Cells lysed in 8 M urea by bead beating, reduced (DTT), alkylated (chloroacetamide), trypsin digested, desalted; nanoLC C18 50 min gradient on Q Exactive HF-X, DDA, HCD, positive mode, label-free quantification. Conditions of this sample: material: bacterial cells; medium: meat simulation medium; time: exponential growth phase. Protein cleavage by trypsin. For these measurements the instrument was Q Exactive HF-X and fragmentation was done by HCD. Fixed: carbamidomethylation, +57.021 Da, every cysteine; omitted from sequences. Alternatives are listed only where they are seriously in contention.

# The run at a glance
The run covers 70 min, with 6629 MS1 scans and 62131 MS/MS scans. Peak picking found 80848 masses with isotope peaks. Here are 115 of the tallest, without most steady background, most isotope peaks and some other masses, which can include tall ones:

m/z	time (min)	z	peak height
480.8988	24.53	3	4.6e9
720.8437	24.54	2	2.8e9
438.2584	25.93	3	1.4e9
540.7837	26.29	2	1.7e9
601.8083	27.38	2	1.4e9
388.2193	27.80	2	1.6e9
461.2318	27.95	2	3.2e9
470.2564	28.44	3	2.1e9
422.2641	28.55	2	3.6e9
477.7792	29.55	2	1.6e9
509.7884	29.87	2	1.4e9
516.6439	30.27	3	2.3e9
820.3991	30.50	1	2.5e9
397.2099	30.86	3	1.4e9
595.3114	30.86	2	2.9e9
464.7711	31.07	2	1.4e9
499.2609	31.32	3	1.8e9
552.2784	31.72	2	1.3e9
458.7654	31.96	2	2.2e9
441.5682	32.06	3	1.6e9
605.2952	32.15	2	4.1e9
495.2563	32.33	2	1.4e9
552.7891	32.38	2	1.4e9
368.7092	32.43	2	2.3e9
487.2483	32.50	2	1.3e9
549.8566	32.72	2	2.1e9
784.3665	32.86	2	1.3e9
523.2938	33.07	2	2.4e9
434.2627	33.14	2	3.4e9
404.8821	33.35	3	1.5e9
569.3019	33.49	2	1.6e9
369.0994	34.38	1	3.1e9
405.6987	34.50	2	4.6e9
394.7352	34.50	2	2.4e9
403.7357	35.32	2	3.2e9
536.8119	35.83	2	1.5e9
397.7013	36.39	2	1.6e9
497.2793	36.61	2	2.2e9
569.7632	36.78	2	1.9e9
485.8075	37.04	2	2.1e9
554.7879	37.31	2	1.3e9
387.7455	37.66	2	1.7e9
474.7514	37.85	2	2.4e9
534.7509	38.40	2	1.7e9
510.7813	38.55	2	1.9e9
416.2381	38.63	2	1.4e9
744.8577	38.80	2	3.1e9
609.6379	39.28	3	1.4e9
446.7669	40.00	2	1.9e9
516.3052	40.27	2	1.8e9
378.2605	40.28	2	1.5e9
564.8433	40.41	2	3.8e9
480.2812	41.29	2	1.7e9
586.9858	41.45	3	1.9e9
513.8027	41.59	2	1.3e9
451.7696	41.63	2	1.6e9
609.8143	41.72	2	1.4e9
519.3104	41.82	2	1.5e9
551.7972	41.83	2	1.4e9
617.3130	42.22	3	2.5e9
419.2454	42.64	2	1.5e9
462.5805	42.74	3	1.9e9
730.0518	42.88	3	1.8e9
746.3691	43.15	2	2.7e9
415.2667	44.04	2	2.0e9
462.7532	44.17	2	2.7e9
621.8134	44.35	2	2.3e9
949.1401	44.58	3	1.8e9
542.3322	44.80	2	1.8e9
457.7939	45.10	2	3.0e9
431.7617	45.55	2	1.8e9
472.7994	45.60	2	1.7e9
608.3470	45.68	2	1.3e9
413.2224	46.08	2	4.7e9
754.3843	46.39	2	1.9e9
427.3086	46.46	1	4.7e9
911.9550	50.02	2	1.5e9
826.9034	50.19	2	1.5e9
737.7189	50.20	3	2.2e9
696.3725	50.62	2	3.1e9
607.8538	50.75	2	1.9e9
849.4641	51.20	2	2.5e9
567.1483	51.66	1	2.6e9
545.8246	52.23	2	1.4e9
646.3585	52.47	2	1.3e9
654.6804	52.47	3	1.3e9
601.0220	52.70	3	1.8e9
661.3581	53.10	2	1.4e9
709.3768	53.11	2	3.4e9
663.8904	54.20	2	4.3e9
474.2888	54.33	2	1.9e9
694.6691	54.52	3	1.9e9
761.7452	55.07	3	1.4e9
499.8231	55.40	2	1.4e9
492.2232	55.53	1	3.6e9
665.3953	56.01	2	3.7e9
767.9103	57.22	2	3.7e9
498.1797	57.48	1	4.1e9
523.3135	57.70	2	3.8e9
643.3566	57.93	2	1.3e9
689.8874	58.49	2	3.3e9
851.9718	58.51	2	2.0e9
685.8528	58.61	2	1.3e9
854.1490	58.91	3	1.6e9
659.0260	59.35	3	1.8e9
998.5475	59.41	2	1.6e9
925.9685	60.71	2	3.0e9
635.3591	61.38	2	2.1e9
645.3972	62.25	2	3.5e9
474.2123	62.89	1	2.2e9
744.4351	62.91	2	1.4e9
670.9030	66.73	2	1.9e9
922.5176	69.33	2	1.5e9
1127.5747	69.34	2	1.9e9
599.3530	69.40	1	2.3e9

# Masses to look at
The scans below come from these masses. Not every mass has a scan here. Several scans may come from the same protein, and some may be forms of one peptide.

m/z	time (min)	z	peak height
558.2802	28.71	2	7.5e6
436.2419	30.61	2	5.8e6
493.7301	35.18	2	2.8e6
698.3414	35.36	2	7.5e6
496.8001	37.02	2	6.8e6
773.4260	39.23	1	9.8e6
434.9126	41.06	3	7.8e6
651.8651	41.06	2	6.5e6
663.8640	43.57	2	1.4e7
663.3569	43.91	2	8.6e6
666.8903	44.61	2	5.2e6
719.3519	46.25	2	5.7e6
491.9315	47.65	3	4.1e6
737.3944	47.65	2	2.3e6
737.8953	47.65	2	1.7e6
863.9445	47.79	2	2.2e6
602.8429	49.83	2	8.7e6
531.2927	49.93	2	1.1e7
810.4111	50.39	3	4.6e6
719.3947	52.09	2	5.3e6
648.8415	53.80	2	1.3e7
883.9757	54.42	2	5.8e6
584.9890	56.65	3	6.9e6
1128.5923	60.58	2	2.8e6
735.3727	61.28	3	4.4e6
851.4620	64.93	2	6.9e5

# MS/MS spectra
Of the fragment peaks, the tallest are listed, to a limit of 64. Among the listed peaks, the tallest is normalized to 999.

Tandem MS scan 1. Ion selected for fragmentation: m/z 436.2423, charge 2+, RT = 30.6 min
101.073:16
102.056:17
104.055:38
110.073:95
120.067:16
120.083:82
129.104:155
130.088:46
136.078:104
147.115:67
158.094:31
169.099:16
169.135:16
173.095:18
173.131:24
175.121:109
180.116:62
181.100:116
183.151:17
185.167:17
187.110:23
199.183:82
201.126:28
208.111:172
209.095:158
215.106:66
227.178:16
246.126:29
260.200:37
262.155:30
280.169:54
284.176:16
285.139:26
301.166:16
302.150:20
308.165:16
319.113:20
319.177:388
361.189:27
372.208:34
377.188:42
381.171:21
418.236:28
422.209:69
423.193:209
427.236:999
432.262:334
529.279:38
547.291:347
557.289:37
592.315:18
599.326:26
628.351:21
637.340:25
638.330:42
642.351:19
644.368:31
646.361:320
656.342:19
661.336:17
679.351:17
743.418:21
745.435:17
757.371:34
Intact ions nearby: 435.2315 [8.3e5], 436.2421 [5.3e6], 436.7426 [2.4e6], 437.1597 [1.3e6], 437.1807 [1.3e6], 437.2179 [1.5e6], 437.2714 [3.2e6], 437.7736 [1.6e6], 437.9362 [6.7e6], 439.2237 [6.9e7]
Peak annotations:
y1 175.121
y2 262.155
y3 319.177
y4 432.262
y5 547.291
y6 646.361
y7 743.418
y7²⁺ 372.208
y1-NH3 158.094
y3-H2O 301.166
y3-NH3 302.150
y5-H2O 529.279
y6-H2O 628.351
b2-H2O 208.111
b2-NH3 209.095
b3-NH3 308.165
b4-H2O 422.209
b4-NH3 423.193
b6-H2O 592.315
b7-H2O 679.351
a1 101.073
parent-H2O²⁺ 427.236
internal-VD-CO 187.110
internal-VD 215.106
Proposed sequence: QPVDLGSR
Conf.: 99%
Not ruled out: none

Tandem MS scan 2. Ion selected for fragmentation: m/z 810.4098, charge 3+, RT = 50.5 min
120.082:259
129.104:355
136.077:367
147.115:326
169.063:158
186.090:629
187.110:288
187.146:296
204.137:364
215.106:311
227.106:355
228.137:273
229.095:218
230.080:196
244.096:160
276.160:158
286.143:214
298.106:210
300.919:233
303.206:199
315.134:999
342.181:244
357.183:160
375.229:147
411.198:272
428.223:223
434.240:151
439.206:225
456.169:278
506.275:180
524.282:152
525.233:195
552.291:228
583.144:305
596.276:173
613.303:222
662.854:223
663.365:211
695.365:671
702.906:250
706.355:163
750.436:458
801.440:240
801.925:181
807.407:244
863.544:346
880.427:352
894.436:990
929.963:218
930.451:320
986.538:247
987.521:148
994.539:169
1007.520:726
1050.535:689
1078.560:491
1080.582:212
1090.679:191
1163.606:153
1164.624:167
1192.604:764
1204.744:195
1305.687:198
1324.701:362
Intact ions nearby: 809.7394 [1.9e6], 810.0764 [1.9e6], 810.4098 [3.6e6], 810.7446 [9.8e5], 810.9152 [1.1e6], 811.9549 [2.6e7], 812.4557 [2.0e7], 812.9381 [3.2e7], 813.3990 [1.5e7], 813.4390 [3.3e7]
Peak annotations:
y1 147.115
y2 204.137
y3 303.206
y7 750.436
y10 1080.582
y12 1324.701
y12²⁺ 662.854
y1-H2O 129.104
y2-NH3 187.110
immonium F 120.082
Proposed sequence: SGVNNIVCMQPFGCLPNHVVGK as its M+2 isotope
Conf.: 85%
Not ruled out: something unlisted 15%

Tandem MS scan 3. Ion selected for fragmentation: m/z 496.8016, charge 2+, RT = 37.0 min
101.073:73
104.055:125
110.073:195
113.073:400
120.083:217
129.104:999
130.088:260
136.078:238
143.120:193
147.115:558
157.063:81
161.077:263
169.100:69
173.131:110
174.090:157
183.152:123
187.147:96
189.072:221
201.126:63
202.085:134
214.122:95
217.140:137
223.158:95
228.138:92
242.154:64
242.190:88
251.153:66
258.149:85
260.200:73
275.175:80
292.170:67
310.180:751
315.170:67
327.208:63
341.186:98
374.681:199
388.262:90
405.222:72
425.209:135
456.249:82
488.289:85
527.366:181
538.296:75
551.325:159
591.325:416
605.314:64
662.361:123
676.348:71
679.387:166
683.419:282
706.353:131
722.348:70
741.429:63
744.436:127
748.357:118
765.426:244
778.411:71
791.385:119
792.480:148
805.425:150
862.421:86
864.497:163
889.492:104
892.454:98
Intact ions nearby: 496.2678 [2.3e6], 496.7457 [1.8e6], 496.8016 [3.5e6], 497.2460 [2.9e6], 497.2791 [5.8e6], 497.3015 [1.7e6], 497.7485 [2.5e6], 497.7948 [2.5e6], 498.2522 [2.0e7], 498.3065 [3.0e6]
Peak annotations:
y1 147.115
y2 310.180
y3 425.209
y4 538.296
y6 765.426
y7 864.497
b6 683.419
y1-H2O 129.104
y1-NH3 130.088
y2-H2O 292.170
parent-NH3²⁺ 488.289
internal-VNL 327.208
internal-NLID 456.249
immonium Y 136.078
Proposed sequence: KVNLIDYK
Conf.: 99%
Not ruled out: none
Looks chimeric with: NSLQYLQK, 2+, precursor 497.28. Ions: b2 202.085, y2 275.175, b3 315.170, y3 388.262, y4 551.325, y5 679.387

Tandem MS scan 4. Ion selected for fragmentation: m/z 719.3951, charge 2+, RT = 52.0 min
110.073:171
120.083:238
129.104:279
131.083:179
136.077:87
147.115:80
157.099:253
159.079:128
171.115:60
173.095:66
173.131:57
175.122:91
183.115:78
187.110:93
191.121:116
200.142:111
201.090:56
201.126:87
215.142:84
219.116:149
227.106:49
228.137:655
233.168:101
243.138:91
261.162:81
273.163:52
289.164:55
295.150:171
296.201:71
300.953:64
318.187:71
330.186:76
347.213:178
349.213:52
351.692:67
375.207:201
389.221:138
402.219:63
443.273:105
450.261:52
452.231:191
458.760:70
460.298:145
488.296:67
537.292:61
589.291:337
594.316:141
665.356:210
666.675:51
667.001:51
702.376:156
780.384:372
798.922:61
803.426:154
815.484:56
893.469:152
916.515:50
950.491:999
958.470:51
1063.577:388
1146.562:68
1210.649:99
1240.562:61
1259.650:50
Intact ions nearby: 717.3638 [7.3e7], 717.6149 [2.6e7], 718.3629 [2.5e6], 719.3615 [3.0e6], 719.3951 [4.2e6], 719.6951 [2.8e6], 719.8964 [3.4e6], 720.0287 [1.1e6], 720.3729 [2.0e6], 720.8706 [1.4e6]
Peak annotations:
y1 147.115
y3 349.213
y4 450.261
y5 537.292
y6 594.316
y7 665.356
y8 780.384
y9 893.469
y10 950.491
y11 1063.577
y12 1210.649
b2 157.099
b3 228.137
b4 375.207
b5 488.296
a2 129.104
a3 200.142
a4 347.213
a5 460.298
internal-VA 171.115
internal-AF-CO 191.121
internal-AF 219.116
internal-FL-CO 233.168
internal-FL 261.162
internal-VAF 318.187
internal-AFLG 389.221
immonium F 120.083
Proposed sequence: GVAFLGIDAGSTTTK
Conf.: 99%
Not ruled out: none
Looks chimeric with: SATDNAHSIIDDLTIHYNR, 3+, precursor 719.36. Ions: b2 159.079, y1 175.122, y2 289.164, y3 452.231, y4 589.291, y5 702.376, y6 803.426, y7 916.515, y9 1146.562, b12 1240.562, y10 1259.650

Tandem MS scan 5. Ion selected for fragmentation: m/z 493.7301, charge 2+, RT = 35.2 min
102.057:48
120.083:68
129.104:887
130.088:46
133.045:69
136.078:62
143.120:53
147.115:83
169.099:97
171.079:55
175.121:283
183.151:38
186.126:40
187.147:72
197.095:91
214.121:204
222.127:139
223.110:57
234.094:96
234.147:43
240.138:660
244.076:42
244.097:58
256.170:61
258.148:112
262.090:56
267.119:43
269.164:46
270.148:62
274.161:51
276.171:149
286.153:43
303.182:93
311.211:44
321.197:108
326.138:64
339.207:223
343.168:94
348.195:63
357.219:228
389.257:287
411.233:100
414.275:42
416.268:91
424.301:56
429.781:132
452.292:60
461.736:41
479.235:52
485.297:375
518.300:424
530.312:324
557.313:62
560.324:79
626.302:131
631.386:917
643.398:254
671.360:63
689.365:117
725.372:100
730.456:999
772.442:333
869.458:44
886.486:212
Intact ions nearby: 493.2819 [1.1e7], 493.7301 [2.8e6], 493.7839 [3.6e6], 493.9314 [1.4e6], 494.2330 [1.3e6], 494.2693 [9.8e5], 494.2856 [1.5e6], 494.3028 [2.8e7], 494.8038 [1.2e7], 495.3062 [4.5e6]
Peak annotations:
y1 147.115
y2 234.147
y3 348.195
y4 479.235
y5 626.302
y6 725.372
b2 262.090
y1-H2O 129.104
y1-NH3 130.088
b2-H2O 244.076
a1 133.045
a2 234.094
immonium F 120.083
Proposed sequence: CTVFMNSK
Conf.: 90%
Not ruled out: none
Looks chimeric with: VNELNIQR, 2+, precursor 493.28. Ions: y1 175.121, b2 214.121, y2 303.182, b3 343.168, y3 416.268, y4 530.312, y5 643.398, y6 772.442, y7 886.486

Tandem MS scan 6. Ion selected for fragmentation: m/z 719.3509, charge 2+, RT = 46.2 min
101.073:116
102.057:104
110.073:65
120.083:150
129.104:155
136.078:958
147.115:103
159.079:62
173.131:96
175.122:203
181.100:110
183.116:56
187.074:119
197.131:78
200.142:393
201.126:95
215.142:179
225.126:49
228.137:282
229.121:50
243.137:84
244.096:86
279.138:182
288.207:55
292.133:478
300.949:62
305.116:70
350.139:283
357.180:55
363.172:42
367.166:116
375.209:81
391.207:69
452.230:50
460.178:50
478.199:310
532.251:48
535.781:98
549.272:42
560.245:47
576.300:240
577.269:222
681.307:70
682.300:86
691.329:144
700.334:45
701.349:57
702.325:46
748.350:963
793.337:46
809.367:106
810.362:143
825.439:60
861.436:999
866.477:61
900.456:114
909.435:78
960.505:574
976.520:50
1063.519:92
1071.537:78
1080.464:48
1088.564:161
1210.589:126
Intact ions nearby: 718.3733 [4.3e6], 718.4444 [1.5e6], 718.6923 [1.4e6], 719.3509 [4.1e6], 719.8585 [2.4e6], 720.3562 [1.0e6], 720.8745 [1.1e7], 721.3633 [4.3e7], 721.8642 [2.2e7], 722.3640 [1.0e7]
Peak annotations:
y1 175.122
y2 288.207
y4 576.300
y5 691.329
y6 748.350
y7 861.436
y8 960.505
y9 1088.564
b2 187.074
b3 350.139
b4 478.199
b5 577.269
y9-NH3 1071.537
y9-H2O²⁺ 535.781
b5-NH3 560.245
a2 159.079
a5 549.272
internal-QV-CO 200.142
internal-QV 228.137
internal-YQ 292.133
internal-AYQ 363.172
immonium Q 101.073
immonium Y 136.078
Proposed sequence: DAYQVLGDCQLR
Conf.: 99%
Not ruled out: none

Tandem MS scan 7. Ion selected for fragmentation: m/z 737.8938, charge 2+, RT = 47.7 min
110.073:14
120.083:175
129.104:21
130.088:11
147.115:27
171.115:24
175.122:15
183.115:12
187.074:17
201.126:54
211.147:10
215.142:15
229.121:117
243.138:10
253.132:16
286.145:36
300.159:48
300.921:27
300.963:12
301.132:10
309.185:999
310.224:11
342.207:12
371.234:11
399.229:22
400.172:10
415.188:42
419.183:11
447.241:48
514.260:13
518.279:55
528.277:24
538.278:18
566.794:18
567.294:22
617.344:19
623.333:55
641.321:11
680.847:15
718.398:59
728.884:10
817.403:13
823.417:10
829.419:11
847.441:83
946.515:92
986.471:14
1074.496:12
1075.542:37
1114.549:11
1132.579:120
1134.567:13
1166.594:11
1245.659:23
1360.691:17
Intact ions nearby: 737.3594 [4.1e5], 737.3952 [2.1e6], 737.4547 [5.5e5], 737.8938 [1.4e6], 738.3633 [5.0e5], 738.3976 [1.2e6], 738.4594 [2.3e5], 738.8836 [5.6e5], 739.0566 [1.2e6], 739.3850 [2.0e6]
Peak annotations:
y1 147.115
y3 447.241
y4 518.279
y5 617.344
y6 718.398
y7 847.441
y8 946.515
y9 1075.542
y9²⁺ 538.278
y10 1132.579
y10²⁺ 566.794
y11 1245.659
y11²⁺ 623.333
y12 1360.691
y12²⁺ 680.847
b2 229.121
b3 342.207
b4 399.229
b5 528.277
y1-H2O 129.104
y1-NH3 130.088
y7-H2O 829.419
a2 201.126
a4 371.234
parent-NH3²⁺ 728.884
internal-DIG 286.145
internal-IGE 300.159
internal-DIGE 415.188
immonium H 110.073
y10²⁺ M+1 567.294
Proposed sequence: IDIGEVETVAHYK as its M+1 isotope
Conf.: 99%
Not ruled out: none

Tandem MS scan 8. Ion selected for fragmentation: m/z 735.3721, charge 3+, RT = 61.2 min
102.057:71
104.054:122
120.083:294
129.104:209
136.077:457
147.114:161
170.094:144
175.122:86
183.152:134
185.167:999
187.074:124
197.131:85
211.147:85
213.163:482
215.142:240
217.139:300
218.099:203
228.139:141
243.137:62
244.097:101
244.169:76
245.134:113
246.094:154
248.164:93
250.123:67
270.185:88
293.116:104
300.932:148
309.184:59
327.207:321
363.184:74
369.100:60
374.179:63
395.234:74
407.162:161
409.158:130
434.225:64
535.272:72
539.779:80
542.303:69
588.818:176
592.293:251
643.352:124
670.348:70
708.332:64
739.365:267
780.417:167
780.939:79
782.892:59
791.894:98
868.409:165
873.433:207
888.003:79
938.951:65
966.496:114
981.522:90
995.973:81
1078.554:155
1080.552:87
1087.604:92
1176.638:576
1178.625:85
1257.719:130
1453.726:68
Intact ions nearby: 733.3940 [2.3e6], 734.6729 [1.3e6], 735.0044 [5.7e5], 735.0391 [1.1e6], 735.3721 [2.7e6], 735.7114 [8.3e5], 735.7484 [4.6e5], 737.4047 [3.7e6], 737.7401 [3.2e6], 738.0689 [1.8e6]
Peak annotations:
y1 147.114
y2 248.164
y3 395.234
y4 542.303
y5 643.352
y6 780.417
y7 966.496
y9 1176.638
y9²⁺ 588.818
y10²⁺ 670.348
y11 1453.726
y12²⁺ 791.894
y13²⁺ 873.433
y14²⁺ 938.951
y15²⁺ 995.973
b2 213.163
b3 327.207
y1-H2O 129.104
y12-H2O²⁺ 782.892
a2 185.167
internal-PL-CO 183.152
internal-PL 211.147
internal-NM-CO 218.099
internal-LN 228.139
internal-EN 244.097
internal-NM 246.094
internal-YE 293.116
internal-YEN 407.162
internal-NMY 409.158
immonium E 102.057
immonium M 104.054
immonium F 120.083
immonium Y 136.077
Proposed sequence: VLNMYENYPLWHTFFTK as its M+1 isotope
Conf.: 99%
Not ruled out: none

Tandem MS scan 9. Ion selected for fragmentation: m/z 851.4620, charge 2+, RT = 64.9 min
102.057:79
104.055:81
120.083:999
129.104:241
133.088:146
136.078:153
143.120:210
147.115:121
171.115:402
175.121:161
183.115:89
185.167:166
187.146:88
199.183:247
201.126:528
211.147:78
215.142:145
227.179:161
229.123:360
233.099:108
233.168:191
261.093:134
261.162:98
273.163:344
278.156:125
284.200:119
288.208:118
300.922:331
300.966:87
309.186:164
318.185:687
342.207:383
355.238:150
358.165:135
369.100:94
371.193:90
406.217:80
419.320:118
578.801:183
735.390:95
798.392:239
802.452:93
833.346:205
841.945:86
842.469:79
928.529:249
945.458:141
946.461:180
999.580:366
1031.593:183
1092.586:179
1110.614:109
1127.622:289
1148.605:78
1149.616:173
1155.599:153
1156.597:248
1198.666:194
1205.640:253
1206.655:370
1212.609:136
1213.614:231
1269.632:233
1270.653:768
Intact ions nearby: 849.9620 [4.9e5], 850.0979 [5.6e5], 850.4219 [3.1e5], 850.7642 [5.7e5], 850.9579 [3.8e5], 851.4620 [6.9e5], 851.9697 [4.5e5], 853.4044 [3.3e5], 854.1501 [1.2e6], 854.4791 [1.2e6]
Peak annotations:
y1 175.121
y2 288.208
y6 798.392
y7 945.458
y9 1155.599
y10 1212.609
y11 1269.632
b2 171.115
b3 318.185
y11-CH4SO 1205.640
b10-H2O 1031.593
a2 143.120
parent-NH3²⁺ 841.945
immonium E 102.057
immonium M 104.055
immonium F 120.083
y7 M+1 946.461
y9 M+1 1156.597
y10 M+1 1213.614
Proposed sequence: VAFLGGPLFFM(+15.99)SELR as its M+2 isotope
Conf.: 99%
Not ruled out: none

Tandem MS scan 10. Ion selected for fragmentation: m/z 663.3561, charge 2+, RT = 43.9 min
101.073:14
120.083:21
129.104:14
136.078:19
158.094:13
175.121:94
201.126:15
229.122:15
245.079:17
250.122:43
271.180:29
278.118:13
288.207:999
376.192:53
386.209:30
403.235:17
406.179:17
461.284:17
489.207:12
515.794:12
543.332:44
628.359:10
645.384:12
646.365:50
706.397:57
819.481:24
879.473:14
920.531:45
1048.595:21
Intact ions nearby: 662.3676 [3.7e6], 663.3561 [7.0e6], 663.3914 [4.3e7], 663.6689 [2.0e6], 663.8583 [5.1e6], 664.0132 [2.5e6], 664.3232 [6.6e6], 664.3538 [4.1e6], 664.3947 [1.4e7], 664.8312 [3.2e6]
Peak annotations:
y1 175.121
y5 543.332
y6 706.397
y7 819.481
y8 920.531
y9 1048.595
b2 278.118
b3 406.179
y1-NH3 158.094
y9-H2O²⁺ 515.794
a2 250.122
immonium Q 101.073
immonium Y 136.078
Proposed sequence: NYQTIYPIASR
Conf.: 99%
Not ruled out: none

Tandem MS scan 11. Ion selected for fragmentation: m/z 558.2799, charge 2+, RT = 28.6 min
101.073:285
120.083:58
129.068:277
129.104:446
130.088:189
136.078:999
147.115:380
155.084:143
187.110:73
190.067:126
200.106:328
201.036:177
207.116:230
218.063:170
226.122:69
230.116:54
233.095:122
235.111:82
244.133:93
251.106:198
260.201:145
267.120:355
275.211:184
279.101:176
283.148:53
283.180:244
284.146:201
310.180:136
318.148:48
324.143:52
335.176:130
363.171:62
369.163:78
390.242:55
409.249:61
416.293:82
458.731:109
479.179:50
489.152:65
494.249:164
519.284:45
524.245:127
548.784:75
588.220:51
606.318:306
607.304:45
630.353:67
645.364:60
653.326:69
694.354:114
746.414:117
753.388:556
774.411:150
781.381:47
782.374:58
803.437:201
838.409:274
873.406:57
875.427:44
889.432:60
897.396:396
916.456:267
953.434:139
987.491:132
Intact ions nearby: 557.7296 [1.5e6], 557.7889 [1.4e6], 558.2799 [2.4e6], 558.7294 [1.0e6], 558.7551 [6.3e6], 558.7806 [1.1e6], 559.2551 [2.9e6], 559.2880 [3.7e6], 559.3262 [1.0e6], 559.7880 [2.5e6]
Peak annotations:
y1 147.115
y2 275.211
y3 390.242
y4 519.284
y5 606.318
y6 753.388
y7 916.456
y7²⁺ 458.731
y8 987.491
y8²⁺ 494.249
b2 129.068
b3 200.106
b4 363.171
y1-H2O 129.104
y1-NH3 130.088
a2 101.073
a4 335.176
internal-AY-CO 207.116
internal-AY 235.111
internal-DK 244.133
immonium F 120.083
immonium Y 136.078
Proposed sequence: GAAYFSEDKK
Conf.: 99%
Not ruled out: none

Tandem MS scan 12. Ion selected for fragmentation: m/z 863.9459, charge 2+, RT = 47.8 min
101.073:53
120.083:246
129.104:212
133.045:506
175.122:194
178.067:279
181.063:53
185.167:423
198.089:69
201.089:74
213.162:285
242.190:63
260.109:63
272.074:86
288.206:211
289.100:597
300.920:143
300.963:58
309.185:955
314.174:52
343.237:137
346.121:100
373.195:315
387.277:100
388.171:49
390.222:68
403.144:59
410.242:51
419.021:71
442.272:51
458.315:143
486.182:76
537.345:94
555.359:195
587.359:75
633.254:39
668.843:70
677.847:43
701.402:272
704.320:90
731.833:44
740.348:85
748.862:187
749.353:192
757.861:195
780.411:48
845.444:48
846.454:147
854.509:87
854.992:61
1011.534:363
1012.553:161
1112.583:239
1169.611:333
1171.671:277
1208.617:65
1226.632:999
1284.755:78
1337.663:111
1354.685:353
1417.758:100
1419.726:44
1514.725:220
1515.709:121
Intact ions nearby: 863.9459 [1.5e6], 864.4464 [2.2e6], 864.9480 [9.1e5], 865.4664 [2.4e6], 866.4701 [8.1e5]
Peak annotations:
y1 175.122
y2 288.206
y3 387.277
y4 458.315
y5 587.359
y6 701.402
y8 1011.534
y9 1112.583
y10 1169.611
y11 1226.632
y12 1354.685
y12²⁺ 677.847
y13 1514.725
y13²⁺ 757.861
b2 213.162
b3 373.195
y7-H2O 846.454
y11-H2O 1208.617
y12-NH3 1337.663
y12-H2O²⁺ 668.843
y13-H2O²⁺ 748.862
y13-NH3²⁺ 749.353
a2 185.167
internal-EA 201.089
internal-VC 260.109
internal-CQ 289.100
internal-CQG 346.121
internal-VCQ 388.171
internal-CQGG 403.144
immonium Q 101.073
immonium F 120.083
immonium C(cam) 133.045
Proposed sequence: IVCQGGTFYNEAVLR
Conf.: 99%
Not ruled out: none

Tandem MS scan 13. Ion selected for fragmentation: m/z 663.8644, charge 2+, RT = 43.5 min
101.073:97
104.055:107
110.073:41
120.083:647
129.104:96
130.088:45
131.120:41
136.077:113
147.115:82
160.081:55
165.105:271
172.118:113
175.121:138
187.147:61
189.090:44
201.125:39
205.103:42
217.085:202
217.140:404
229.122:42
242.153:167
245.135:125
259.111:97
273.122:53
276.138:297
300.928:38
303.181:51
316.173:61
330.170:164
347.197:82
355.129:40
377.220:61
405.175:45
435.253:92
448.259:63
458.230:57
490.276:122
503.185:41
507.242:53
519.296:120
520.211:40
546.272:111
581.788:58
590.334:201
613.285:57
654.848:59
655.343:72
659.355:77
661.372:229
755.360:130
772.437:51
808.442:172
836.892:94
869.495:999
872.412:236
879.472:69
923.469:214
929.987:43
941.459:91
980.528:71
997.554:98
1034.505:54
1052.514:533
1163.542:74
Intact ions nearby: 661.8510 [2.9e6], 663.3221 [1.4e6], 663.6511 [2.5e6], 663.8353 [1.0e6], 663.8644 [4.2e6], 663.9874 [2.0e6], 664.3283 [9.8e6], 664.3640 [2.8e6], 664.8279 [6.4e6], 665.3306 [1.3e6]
Peak annotations:
y1 175.121
y3 303.181
y5 546.272
y6 659.355
y7 772.437
y8 869.495
y8²⁺ 435.253
y9 997.554
b2 217.085
b3 330.170
b4 458.230
y9-NH3 980.528
y9-H2O²⁺ 490.276
a2 189.090
parent-NH3²⁺ 655.343
immonium Q 101.073
Proposed sequence: TDIQPLINEGAR
Conf.: 99%
Not ruled out: none
Looks chimeric with: FQEDFAAAATTR, 2+, precursor 664.32. Ions: b2 276.138, y3 377.220, y4 448.259, y5 519.296, b4 520.211, y6 590.334, y7 661.372, y8 808.442, y9 923.469, y10 1052.514

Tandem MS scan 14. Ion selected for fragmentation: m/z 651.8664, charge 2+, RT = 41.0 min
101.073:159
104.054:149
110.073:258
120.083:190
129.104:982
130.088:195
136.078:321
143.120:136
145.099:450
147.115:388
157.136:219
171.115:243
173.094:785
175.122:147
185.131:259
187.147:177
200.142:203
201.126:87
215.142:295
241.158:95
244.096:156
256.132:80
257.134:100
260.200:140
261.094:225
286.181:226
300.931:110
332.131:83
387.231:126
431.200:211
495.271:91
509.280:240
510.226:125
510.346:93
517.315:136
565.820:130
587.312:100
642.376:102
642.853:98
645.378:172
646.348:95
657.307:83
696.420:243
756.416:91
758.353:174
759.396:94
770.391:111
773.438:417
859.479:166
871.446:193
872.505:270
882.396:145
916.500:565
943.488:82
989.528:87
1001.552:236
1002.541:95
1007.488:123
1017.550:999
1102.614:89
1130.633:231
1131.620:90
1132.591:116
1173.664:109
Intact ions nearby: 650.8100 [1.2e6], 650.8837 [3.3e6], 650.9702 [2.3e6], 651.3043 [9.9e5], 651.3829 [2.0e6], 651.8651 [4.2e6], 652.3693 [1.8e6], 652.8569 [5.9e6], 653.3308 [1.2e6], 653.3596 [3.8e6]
Peak annotations:
y1 147.115
y2 260.200
y4 510.346
y6 696.420
y7 859.479
y8 916.500
y9 1017.550
y9²⁺ 509.280
y10 1130.633
y10²⁺ 565.820
b2 173.094
b3 286.181
b4 387.231
y1-H2O 129.104
y1-NH3 130.088
a2 145.099
parent-H2O²⁺ 642.853
internal-AI-CO 157.136
internal-AI 185.131
internal-IT-CO 187.147
internal-IT 215.142
immonium H 110.073
immonium Y 136.078
Proposed sequence: TAITGYGEHLIK
Conf.: 99%
Not ruled out: none

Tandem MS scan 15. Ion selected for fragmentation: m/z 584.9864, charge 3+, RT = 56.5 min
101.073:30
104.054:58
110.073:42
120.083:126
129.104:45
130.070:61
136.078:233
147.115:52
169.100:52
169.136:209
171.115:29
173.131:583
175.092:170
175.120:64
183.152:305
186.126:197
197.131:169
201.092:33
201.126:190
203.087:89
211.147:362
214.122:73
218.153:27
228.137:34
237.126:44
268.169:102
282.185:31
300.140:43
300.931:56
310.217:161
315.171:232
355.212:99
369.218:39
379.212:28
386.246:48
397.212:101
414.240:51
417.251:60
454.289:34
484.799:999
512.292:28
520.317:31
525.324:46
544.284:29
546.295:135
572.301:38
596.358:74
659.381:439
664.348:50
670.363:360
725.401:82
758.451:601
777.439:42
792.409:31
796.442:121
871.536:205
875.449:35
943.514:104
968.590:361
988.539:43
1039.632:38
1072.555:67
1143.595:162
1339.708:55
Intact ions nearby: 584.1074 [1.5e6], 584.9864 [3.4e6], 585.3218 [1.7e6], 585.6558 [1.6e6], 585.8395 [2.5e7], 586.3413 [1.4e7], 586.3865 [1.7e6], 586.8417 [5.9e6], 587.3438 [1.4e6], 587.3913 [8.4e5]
Peak annotations:
y1 147.115
y2 218.153
y3 355.212
y5 525.324
y6 596.358
y7 725.401
y8 796.442
y9 943.514
y10 1072.555
y11 1143.595
y11²⁺ 572.301
y13 1339.708
y13²⁺ 670.363
b2 201.126
b3 315.171
b4 414.240
y1-H2O 129.104
b4-NH3 397.212
a2 173.131
a4 386.246
internal-PVA 268.169
internal-AAVH 379.212
internal-PVAEF 544.284
immonium H 110.073
immonium F 120.083
Proposed sequence: SLNVPVAEFAEAAVHAK
Conf.: 99%
Not ruled out: none
Looks chimeric with: MAPLVLELER, 2+, precursor 585.84. Ions: y1 175.120, b2 203.087, b3 300.140, y3 417.251, y4 546.295, y5 659.381, y6 758.451, y7 871.536, y8 968.590, y9 1039.632

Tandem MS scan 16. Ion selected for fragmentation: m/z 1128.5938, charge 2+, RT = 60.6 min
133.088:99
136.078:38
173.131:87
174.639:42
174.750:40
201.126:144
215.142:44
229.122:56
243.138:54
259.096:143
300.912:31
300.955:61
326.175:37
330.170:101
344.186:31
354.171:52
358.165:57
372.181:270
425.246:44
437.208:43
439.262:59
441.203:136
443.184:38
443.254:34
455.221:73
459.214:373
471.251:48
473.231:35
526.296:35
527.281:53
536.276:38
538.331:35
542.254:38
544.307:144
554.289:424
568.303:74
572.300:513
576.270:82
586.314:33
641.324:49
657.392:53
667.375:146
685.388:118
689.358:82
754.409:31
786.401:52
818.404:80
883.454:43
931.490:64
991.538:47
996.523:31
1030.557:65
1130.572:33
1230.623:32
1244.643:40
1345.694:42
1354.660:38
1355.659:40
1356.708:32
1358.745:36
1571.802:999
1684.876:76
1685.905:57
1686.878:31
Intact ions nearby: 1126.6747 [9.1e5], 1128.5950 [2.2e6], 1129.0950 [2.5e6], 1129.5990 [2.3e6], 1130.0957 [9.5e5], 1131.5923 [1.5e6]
Peak annotations:
y6 576.270
y7 689.358
y8 818.404
y9 931.490
y10 1030.557
y12 1244.643
y13 1345.694
y15 1571.802
y15²⁺ 786.401
y16 1684.876
b2 201.126
b3 330.170
b4 459.214
b5 572.300
b6 685.388
b4-H2O 441.203
b5-H2O 554.289
b6-H2O 667.375
a2 173.131
a5 544.307
a6 657.392
internal-EL-CO 215.142
internal-VE 229.122
internal-EL 243.138
internal-EE 259.096
internal-EEL-H2O 354.171
internal-VEE 358.165
internal-EEL 372.181
internal-PETD 443.184
internal-VEEL 471.251
internal-PETDV 542.254
internal-PETDVV 641.324
Proposed sequence: TVEELIPETDVVIELGGEDAK
Conf.: 99%
Not ruled out: none

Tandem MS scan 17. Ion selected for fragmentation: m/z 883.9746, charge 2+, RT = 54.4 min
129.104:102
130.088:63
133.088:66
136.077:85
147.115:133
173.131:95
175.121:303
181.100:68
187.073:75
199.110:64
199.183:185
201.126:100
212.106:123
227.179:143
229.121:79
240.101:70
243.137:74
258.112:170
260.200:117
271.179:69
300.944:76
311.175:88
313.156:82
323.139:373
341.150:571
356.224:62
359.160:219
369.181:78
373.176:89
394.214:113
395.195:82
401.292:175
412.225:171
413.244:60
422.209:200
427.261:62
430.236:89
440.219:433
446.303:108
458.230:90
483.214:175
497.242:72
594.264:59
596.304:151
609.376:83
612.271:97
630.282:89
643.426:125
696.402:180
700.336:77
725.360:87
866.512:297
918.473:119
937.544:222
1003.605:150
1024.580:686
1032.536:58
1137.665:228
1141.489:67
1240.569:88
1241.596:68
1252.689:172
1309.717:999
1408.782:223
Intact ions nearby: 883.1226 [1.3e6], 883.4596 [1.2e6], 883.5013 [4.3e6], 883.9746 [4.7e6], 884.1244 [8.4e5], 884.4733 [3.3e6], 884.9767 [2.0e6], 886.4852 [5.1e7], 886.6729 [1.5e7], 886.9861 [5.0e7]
Peak annotations:
y1 147.115
y2 260.200
y4 446.303
y6 696.402
y8 866.512
y9 937.544
y10 1024.580
y11 1137.665
y12 1252.689
y13 1309.717
y14 1408.782
b2 187.073
b3 258.112
b4 359.160
b5 458.230
b7 630.282
y1-H2O 129.104
y1-NH3 130.088
b3-H2O 240.101
b4-H2O 341.150
b5-H2O 440.219
b6-H2O 497.242
b7-H2O 612.271
b8-H2O 725.360
a5 430.236
internal-TV-CO 173.131
internal-TV 201.126
internal-DI 229.121
internal-TVGD 373.176
immonium Y 136.077
Proposed sequence: EGATVGDISAGLSYSVIK
Conf.: 99%
Not ruled out: none

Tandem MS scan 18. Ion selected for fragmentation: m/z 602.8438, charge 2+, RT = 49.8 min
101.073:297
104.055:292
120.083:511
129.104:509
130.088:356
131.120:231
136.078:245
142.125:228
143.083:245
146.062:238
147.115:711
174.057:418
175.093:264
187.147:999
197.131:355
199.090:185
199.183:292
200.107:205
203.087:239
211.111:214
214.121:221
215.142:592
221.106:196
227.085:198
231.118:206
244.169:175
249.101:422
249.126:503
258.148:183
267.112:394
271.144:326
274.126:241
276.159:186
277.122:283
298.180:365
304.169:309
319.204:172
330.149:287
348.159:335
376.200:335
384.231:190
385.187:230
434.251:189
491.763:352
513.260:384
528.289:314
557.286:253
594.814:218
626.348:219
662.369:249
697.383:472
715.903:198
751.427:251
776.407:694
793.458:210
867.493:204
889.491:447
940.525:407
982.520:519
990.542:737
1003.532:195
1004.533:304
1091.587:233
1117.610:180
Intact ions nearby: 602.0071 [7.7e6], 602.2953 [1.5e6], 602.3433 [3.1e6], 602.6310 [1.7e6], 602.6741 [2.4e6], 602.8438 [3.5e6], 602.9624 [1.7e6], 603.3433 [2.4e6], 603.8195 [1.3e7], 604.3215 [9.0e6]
Peak annotations:
y1 147.115
y2 276.159
y5 662.369
y6 776.407
y7 889.491
y8 990.542
y9 1091.587
b2 215.142
y1-H2O 129.104
y1-NH3 130.088
y2-H2O 258.148
b2-H2O 197.131
b3-H2O 298.180
a2 187.147
Proposed sequence: LTTLNCLIEK
Conf.: 99%
Not ruled out: none

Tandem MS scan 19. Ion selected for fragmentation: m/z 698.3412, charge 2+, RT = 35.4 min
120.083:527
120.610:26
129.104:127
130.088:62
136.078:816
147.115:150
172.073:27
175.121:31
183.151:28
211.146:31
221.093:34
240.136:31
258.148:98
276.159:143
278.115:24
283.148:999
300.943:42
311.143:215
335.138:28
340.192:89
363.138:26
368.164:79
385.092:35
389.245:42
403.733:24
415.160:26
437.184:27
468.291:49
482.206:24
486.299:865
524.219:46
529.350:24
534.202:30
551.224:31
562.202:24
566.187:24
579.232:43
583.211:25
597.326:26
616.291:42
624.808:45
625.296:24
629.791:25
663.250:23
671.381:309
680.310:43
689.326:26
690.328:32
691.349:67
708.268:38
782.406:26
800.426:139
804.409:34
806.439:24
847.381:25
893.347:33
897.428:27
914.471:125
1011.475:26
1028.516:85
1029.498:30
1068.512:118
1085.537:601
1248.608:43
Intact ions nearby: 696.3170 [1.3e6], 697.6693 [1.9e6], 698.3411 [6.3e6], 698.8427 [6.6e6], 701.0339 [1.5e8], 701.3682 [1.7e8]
Peak annotations:
y1 147.115
y2 276.159
y3 389.245
y4 486.299
y6 671.381
y7 800.426
y8 914.471
y9 1028.516
y10 1085.537
y11 1248.608
y11²⁺ 624.808
b2 311.143
b3 368.164
b4 482.206
y1-H2O 129.104
y1-NH3 130.088
y2-H2O 258.148
y4-H2O 468.291
y10-NH3 1068.512
y11-NH3²⁺ 616.291
b5-NH3 579.232
b6-NH3 708.268
b8-NH3 893.347
a2 283.148
internal-GN 172.073
internal-PL-CO 183.151
internal-PL 211.146
internal-YG 221.093
internal-YGN 335.138
internal-PLE 340.192
internal-GNNE 415.160
immonium F 120.083
immonium Y 136.078
Proposed sequence: FYGNNEGQPLEK
Conf.: 99%
Not ruled out: none

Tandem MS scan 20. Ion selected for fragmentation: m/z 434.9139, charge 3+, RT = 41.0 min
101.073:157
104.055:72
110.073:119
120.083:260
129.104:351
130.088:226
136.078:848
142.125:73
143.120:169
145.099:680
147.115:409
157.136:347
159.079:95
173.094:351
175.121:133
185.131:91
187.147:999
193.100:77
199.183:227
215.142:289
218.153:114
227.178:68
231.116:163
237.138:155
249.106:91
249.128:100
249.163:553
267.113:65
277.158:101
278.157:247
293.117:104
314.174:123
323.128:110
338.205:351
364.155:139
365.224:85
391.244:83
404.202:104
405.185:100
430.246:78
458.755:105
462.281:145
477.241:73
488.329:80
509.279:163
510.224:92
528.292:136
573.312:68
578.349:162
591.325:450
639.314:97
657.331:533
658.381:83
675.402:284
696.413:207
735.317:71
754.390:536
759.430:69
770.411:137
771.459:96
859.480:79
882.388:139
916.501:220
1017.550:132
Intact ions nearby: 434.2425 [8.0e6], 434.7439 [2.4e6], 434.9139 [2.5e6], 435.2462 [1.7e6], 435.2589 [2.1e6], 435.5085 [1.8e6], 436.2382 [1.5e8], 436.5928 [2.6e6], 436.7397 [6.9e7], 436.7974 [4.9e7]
Same neutral mass as scan 14, in a different charge state and at about the same time. Recurring here: that scan's b2, y1, y6, y7, y8, y9 and y9²⁺.
Peak annotations:
y1 147.115
y3²⁺ 187.147
y6 696.413
y7 859.480
y7²⁺ 430.246
y8 916.501
y8²⁺ 458.755
y9 1017.550
y9²⁺ 509.279
b2 173.094
y1-H2O 129.104
y1-NH3 130.088
a2 145.099
immonium H 110.073
immonium Y 136.078
Proposed sequence: TAITGYGEHLIK
Conf.: 99%
Not ruled out: none

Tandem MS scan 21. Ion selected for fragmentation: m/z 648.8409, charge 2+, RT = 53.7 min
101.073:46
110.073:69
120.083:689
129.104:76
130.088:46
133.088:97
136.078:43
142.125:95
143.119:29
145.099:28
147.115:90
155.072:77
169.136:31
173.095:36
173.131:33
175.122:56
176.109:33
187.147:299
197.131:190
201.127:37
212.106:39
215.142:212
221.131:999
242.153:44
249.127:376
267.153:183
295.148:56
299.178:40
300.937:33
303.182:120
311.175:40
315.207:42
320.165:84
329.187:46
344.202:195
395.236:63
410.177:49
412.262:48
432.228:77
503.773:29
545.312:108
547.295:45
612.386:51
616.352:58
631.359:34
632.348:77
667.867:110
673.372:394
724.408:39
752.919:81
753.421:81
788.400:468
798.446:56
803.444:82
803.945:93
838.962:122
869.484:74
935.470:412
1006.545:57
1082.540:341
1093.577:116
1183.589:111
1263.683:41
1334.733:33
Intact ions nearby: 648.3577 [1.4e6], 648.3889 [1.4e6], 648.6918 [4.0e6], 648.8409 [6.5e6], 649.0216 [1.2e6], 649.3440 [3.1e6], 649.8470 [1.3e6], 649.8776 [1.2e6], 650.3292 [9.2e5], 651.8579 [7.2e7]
Peak annotations:
y1 175.122
y2 303.182
y3 432.228
y4 545.312
y5 616.352
y6 673.372
y7 788.400
y8 935.470
y9 1082.540
y10 1183.589
b2 215.142
b2-H2O 197.131
b3-H2O 344.202
a2 187.147
internal-TF-CO 221.131
internal-GAL 242.153
internal-TF 249.127
internal-FF-CO 267.153
internal-FF 295.148
internal-FFD 410.177
immonium Q 101.073
immonium F 120.083
Proposed sequence: ITFFDGALEQR
Conf.: 99%
Not ruled out: none

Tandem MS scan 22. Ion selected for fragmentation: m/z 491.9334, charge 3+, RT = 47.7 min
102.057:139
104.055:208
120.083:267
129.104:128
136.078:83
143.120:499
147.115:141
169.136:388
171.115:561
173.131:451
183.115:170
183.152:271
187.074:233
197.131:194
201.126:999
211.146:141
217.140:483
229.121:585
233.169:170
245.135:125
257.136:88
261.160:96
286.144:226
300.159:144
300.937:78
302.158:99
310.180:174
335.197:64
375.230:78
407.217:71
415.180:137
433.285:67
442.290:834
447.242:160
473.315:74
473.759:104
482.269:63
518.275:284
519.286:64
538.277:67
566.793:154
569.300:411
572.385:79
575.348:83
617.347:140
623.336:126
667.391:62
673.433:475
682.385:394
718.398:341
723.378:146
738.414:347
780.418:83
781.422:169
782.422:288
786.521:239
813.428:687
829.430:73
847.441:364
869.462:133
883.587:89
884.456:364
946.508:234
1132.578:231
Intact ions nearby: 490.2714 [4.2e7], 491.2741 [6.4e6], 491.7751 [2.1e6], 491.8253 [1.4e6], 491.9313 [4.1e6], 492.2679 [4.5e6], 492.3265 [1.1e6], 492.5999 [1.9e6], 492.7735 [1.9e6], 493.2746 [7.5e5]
Peak annotations:
y1 147.115
y2 310.180
y3 447.242
y4 518.275
y5 617.347
y6 718.398
y7 847.441
y8 946.508
y8²⁺ 473.759
y9²⁺ 538.277
y10 1132.578
y10²⁺ 566.793
y11²⁺ 623.336
b2 229.121
y1-H2O 129.104
y7-H2O 829.430
a2 201.126
internal-DIG 286.144
internal-IGE 300.159
immonium E 102.057
immonium Y 136.078
Proposed sequence: IDIGEVETVAHYK
Conf.: 99%
Not ruled out: none
Looks chimeric with: VAMLSFSTK, 2+, precursor 492.27. Ions: b2 171.115, b3 302.158, y3 335.197, y4 482.269, y5 569.300, y6 682.385, y7 813.428

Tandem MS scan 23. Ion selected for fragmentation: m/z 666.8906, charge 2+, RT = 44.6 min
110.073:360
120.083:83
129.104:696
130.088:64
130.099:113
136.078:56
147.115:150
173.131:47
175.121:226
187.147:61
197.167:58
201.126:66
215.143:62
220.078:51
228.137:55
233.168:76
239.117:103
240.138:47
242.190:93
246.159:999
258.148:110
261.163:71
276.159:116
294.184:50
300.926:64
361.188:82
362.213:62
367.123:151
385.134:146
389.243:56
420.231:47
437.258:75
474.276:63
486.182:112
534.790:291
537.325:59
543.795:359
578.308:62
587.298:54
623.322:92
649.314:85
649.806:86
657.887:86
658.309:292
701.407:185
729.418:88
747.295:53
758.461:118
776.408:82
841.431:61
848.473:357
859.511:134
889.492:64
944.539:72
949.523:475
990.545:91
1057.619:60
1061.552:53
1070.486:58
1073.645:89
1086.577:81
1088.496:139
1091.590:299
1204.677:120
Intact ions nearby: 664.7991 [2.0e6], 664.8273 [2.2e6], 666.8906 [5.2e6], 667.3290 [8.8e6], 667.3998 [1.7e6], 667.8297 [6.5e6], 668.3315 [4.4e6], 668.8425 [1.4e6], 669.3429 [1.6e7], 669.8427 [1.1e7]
Compared with scan 18, the neutral mass is about 128.09 Da heavier. Recurring here: that scan's y1, y2, y6, y7, y8 and y9.
Peak annotations:
y1 147.115
y2 276.159
y3 389.243
y6 776.408
y7 889.492
y8 990.545
y9 1091.590
y10 1204.677
b2 242.190
b8 944.539
b9 1057.619
y1-H2O 129.104
y1-NH3 130.088
y2-H2O 258.148
parent-H2O²⁺ 657.887
Proposed sequence: KLTTLNCLIEK
Conf.: 99%
Not ruled out: none
Looks chimeric with: CSHTFNLLDAR, 2+, precursor 667.33. Ions: y1 175.121, y2 246.159, y3 361.188, b3 385.134, y4 474.276, b4 486.182, y6 701.407, b6 747.295, y7 848.473, y8 949.523, b9 1088.496

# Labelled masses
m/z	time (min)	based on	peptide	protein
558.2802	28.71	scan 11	GAAYFSEDKK	Acyl-CoA dehydratase activase-related protein (A0AAW9JT65)
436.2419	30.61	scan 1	QPVDLGSR	Acyl-CoA dehydratase activase-related protein (A0AAW9JT65)
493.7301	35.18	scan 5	CTVFMNSK	Acyl-CoA dehydratase activase-related protein (A0AAW9JT65)
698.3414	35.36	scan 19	FYGNNEGQPLEK	Acyl-CoA dehydratase activase-related protein (A0AAW9JT65)
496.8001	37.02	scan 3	KVNLIDYK	Acyl-CoA dehydratase activase-related protein (A0AAW9JT65)
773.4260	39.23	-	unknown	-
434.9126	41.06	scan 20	TAITGYGEHLIK	Acyl-CoA dehydratase activase-related protein (A0AAW9JT65)
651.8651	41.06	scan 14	TAITGYGEHLIK	Acyl-CoA dehydratase activase-related protein (A0AAW9JT65)
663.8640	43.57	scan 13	TDIQPLINEGAR	Acyl-CoA dehydratase activase-related protein (A0AAW9JT65)
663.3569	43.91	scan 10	NYQTIYPIASR	Acyl-CoA dehydratase activase-related protein (A0AAW9JT65)
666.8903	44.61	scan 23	KLTTLNCLIEK	Acyl-CoA dehydratase activase-related protein (A0AAW9JT65)
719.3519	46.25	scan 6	DAYQVLGDCQLR	Acyl-CoA dehydratase activase-related protein (A0AAW9JT65)
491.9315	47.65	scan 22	IDIGEVETVAHYK	Acyl-CoA dehydratase activase-related protein (A0AAW9JT65)
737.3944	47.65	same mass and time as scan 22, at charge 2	IDIGEVETVAHYK	Acyl-CoA dehydratase activase-related protein (A0AAW9JT65)
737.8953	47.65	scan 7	IDIGEVETVAHYK as its M+1 isotope	Acyl-CoA dehydratase activase-related protein (A0AAW9JT65)
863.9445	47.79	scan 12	IVCQGGTFYNEAVLR	Acyl-CoA dehydratase activase-related protein (A0AAW9JT65)
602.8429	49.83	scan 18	LTTLNCLIEK	Acyl-CoA dehydratase activase-related protein (A0AAW9JT65)
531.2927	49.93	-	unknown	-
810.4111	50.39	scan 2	SGVNNIVCMQPFGCLPNHVVGK as its M+2 isotope	a variant or close relative of Acyl-CoA dehydratase activase-related protein (A0AAW9JT65)
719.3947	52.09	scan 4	GVAFLGIDAGSTTTK	Acyl-CoA dehydratase activase-related protein (A0AAW9JT65)
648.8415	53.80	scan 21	ITFFDGALEQR	Acyl-CoA dehydratase activase-related protein (A0AAW9JT65)
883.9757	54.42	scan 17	EGATVGDISAGLSYSVIK	Acyl-CoA dehydratase activase-related protein (A0AAW9JT65)
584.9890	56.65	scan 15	SLNVPVAEFAEAAVHAK	Acyl-CoA dehydratase activase-related protein (A0AAW9JT65)
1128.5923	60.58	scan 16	TVEELIPETDVVIELGGEDAK	Acyl-CoA dehydratase activase-related protein (A0AAW9JT65)
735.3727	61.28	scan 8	VLNMYENYPLWHTFFTK as its M+1 isotope	Acyl-CoA dehydratase activase-related protein (A0AAW9JT65)
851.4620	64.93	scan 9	VAFLGGPLFFM(+15.99)SELR as its M+2 isotope	Acyl-CoA dehydratase activase-related protein (A0AAW9JT65)

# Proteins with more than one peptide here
- Scans 1, 2, 3, 4, 5, 6, 7, 8, 9, 10, 11, 12, 13, 14, 15, 16, 17, 18, 19, 20, 21, 22 and 23: 21 peptides of Acyl-CoA dehydratase activase-related protein (RAK27_08975, A0AAW9JT65) or of its close relatives.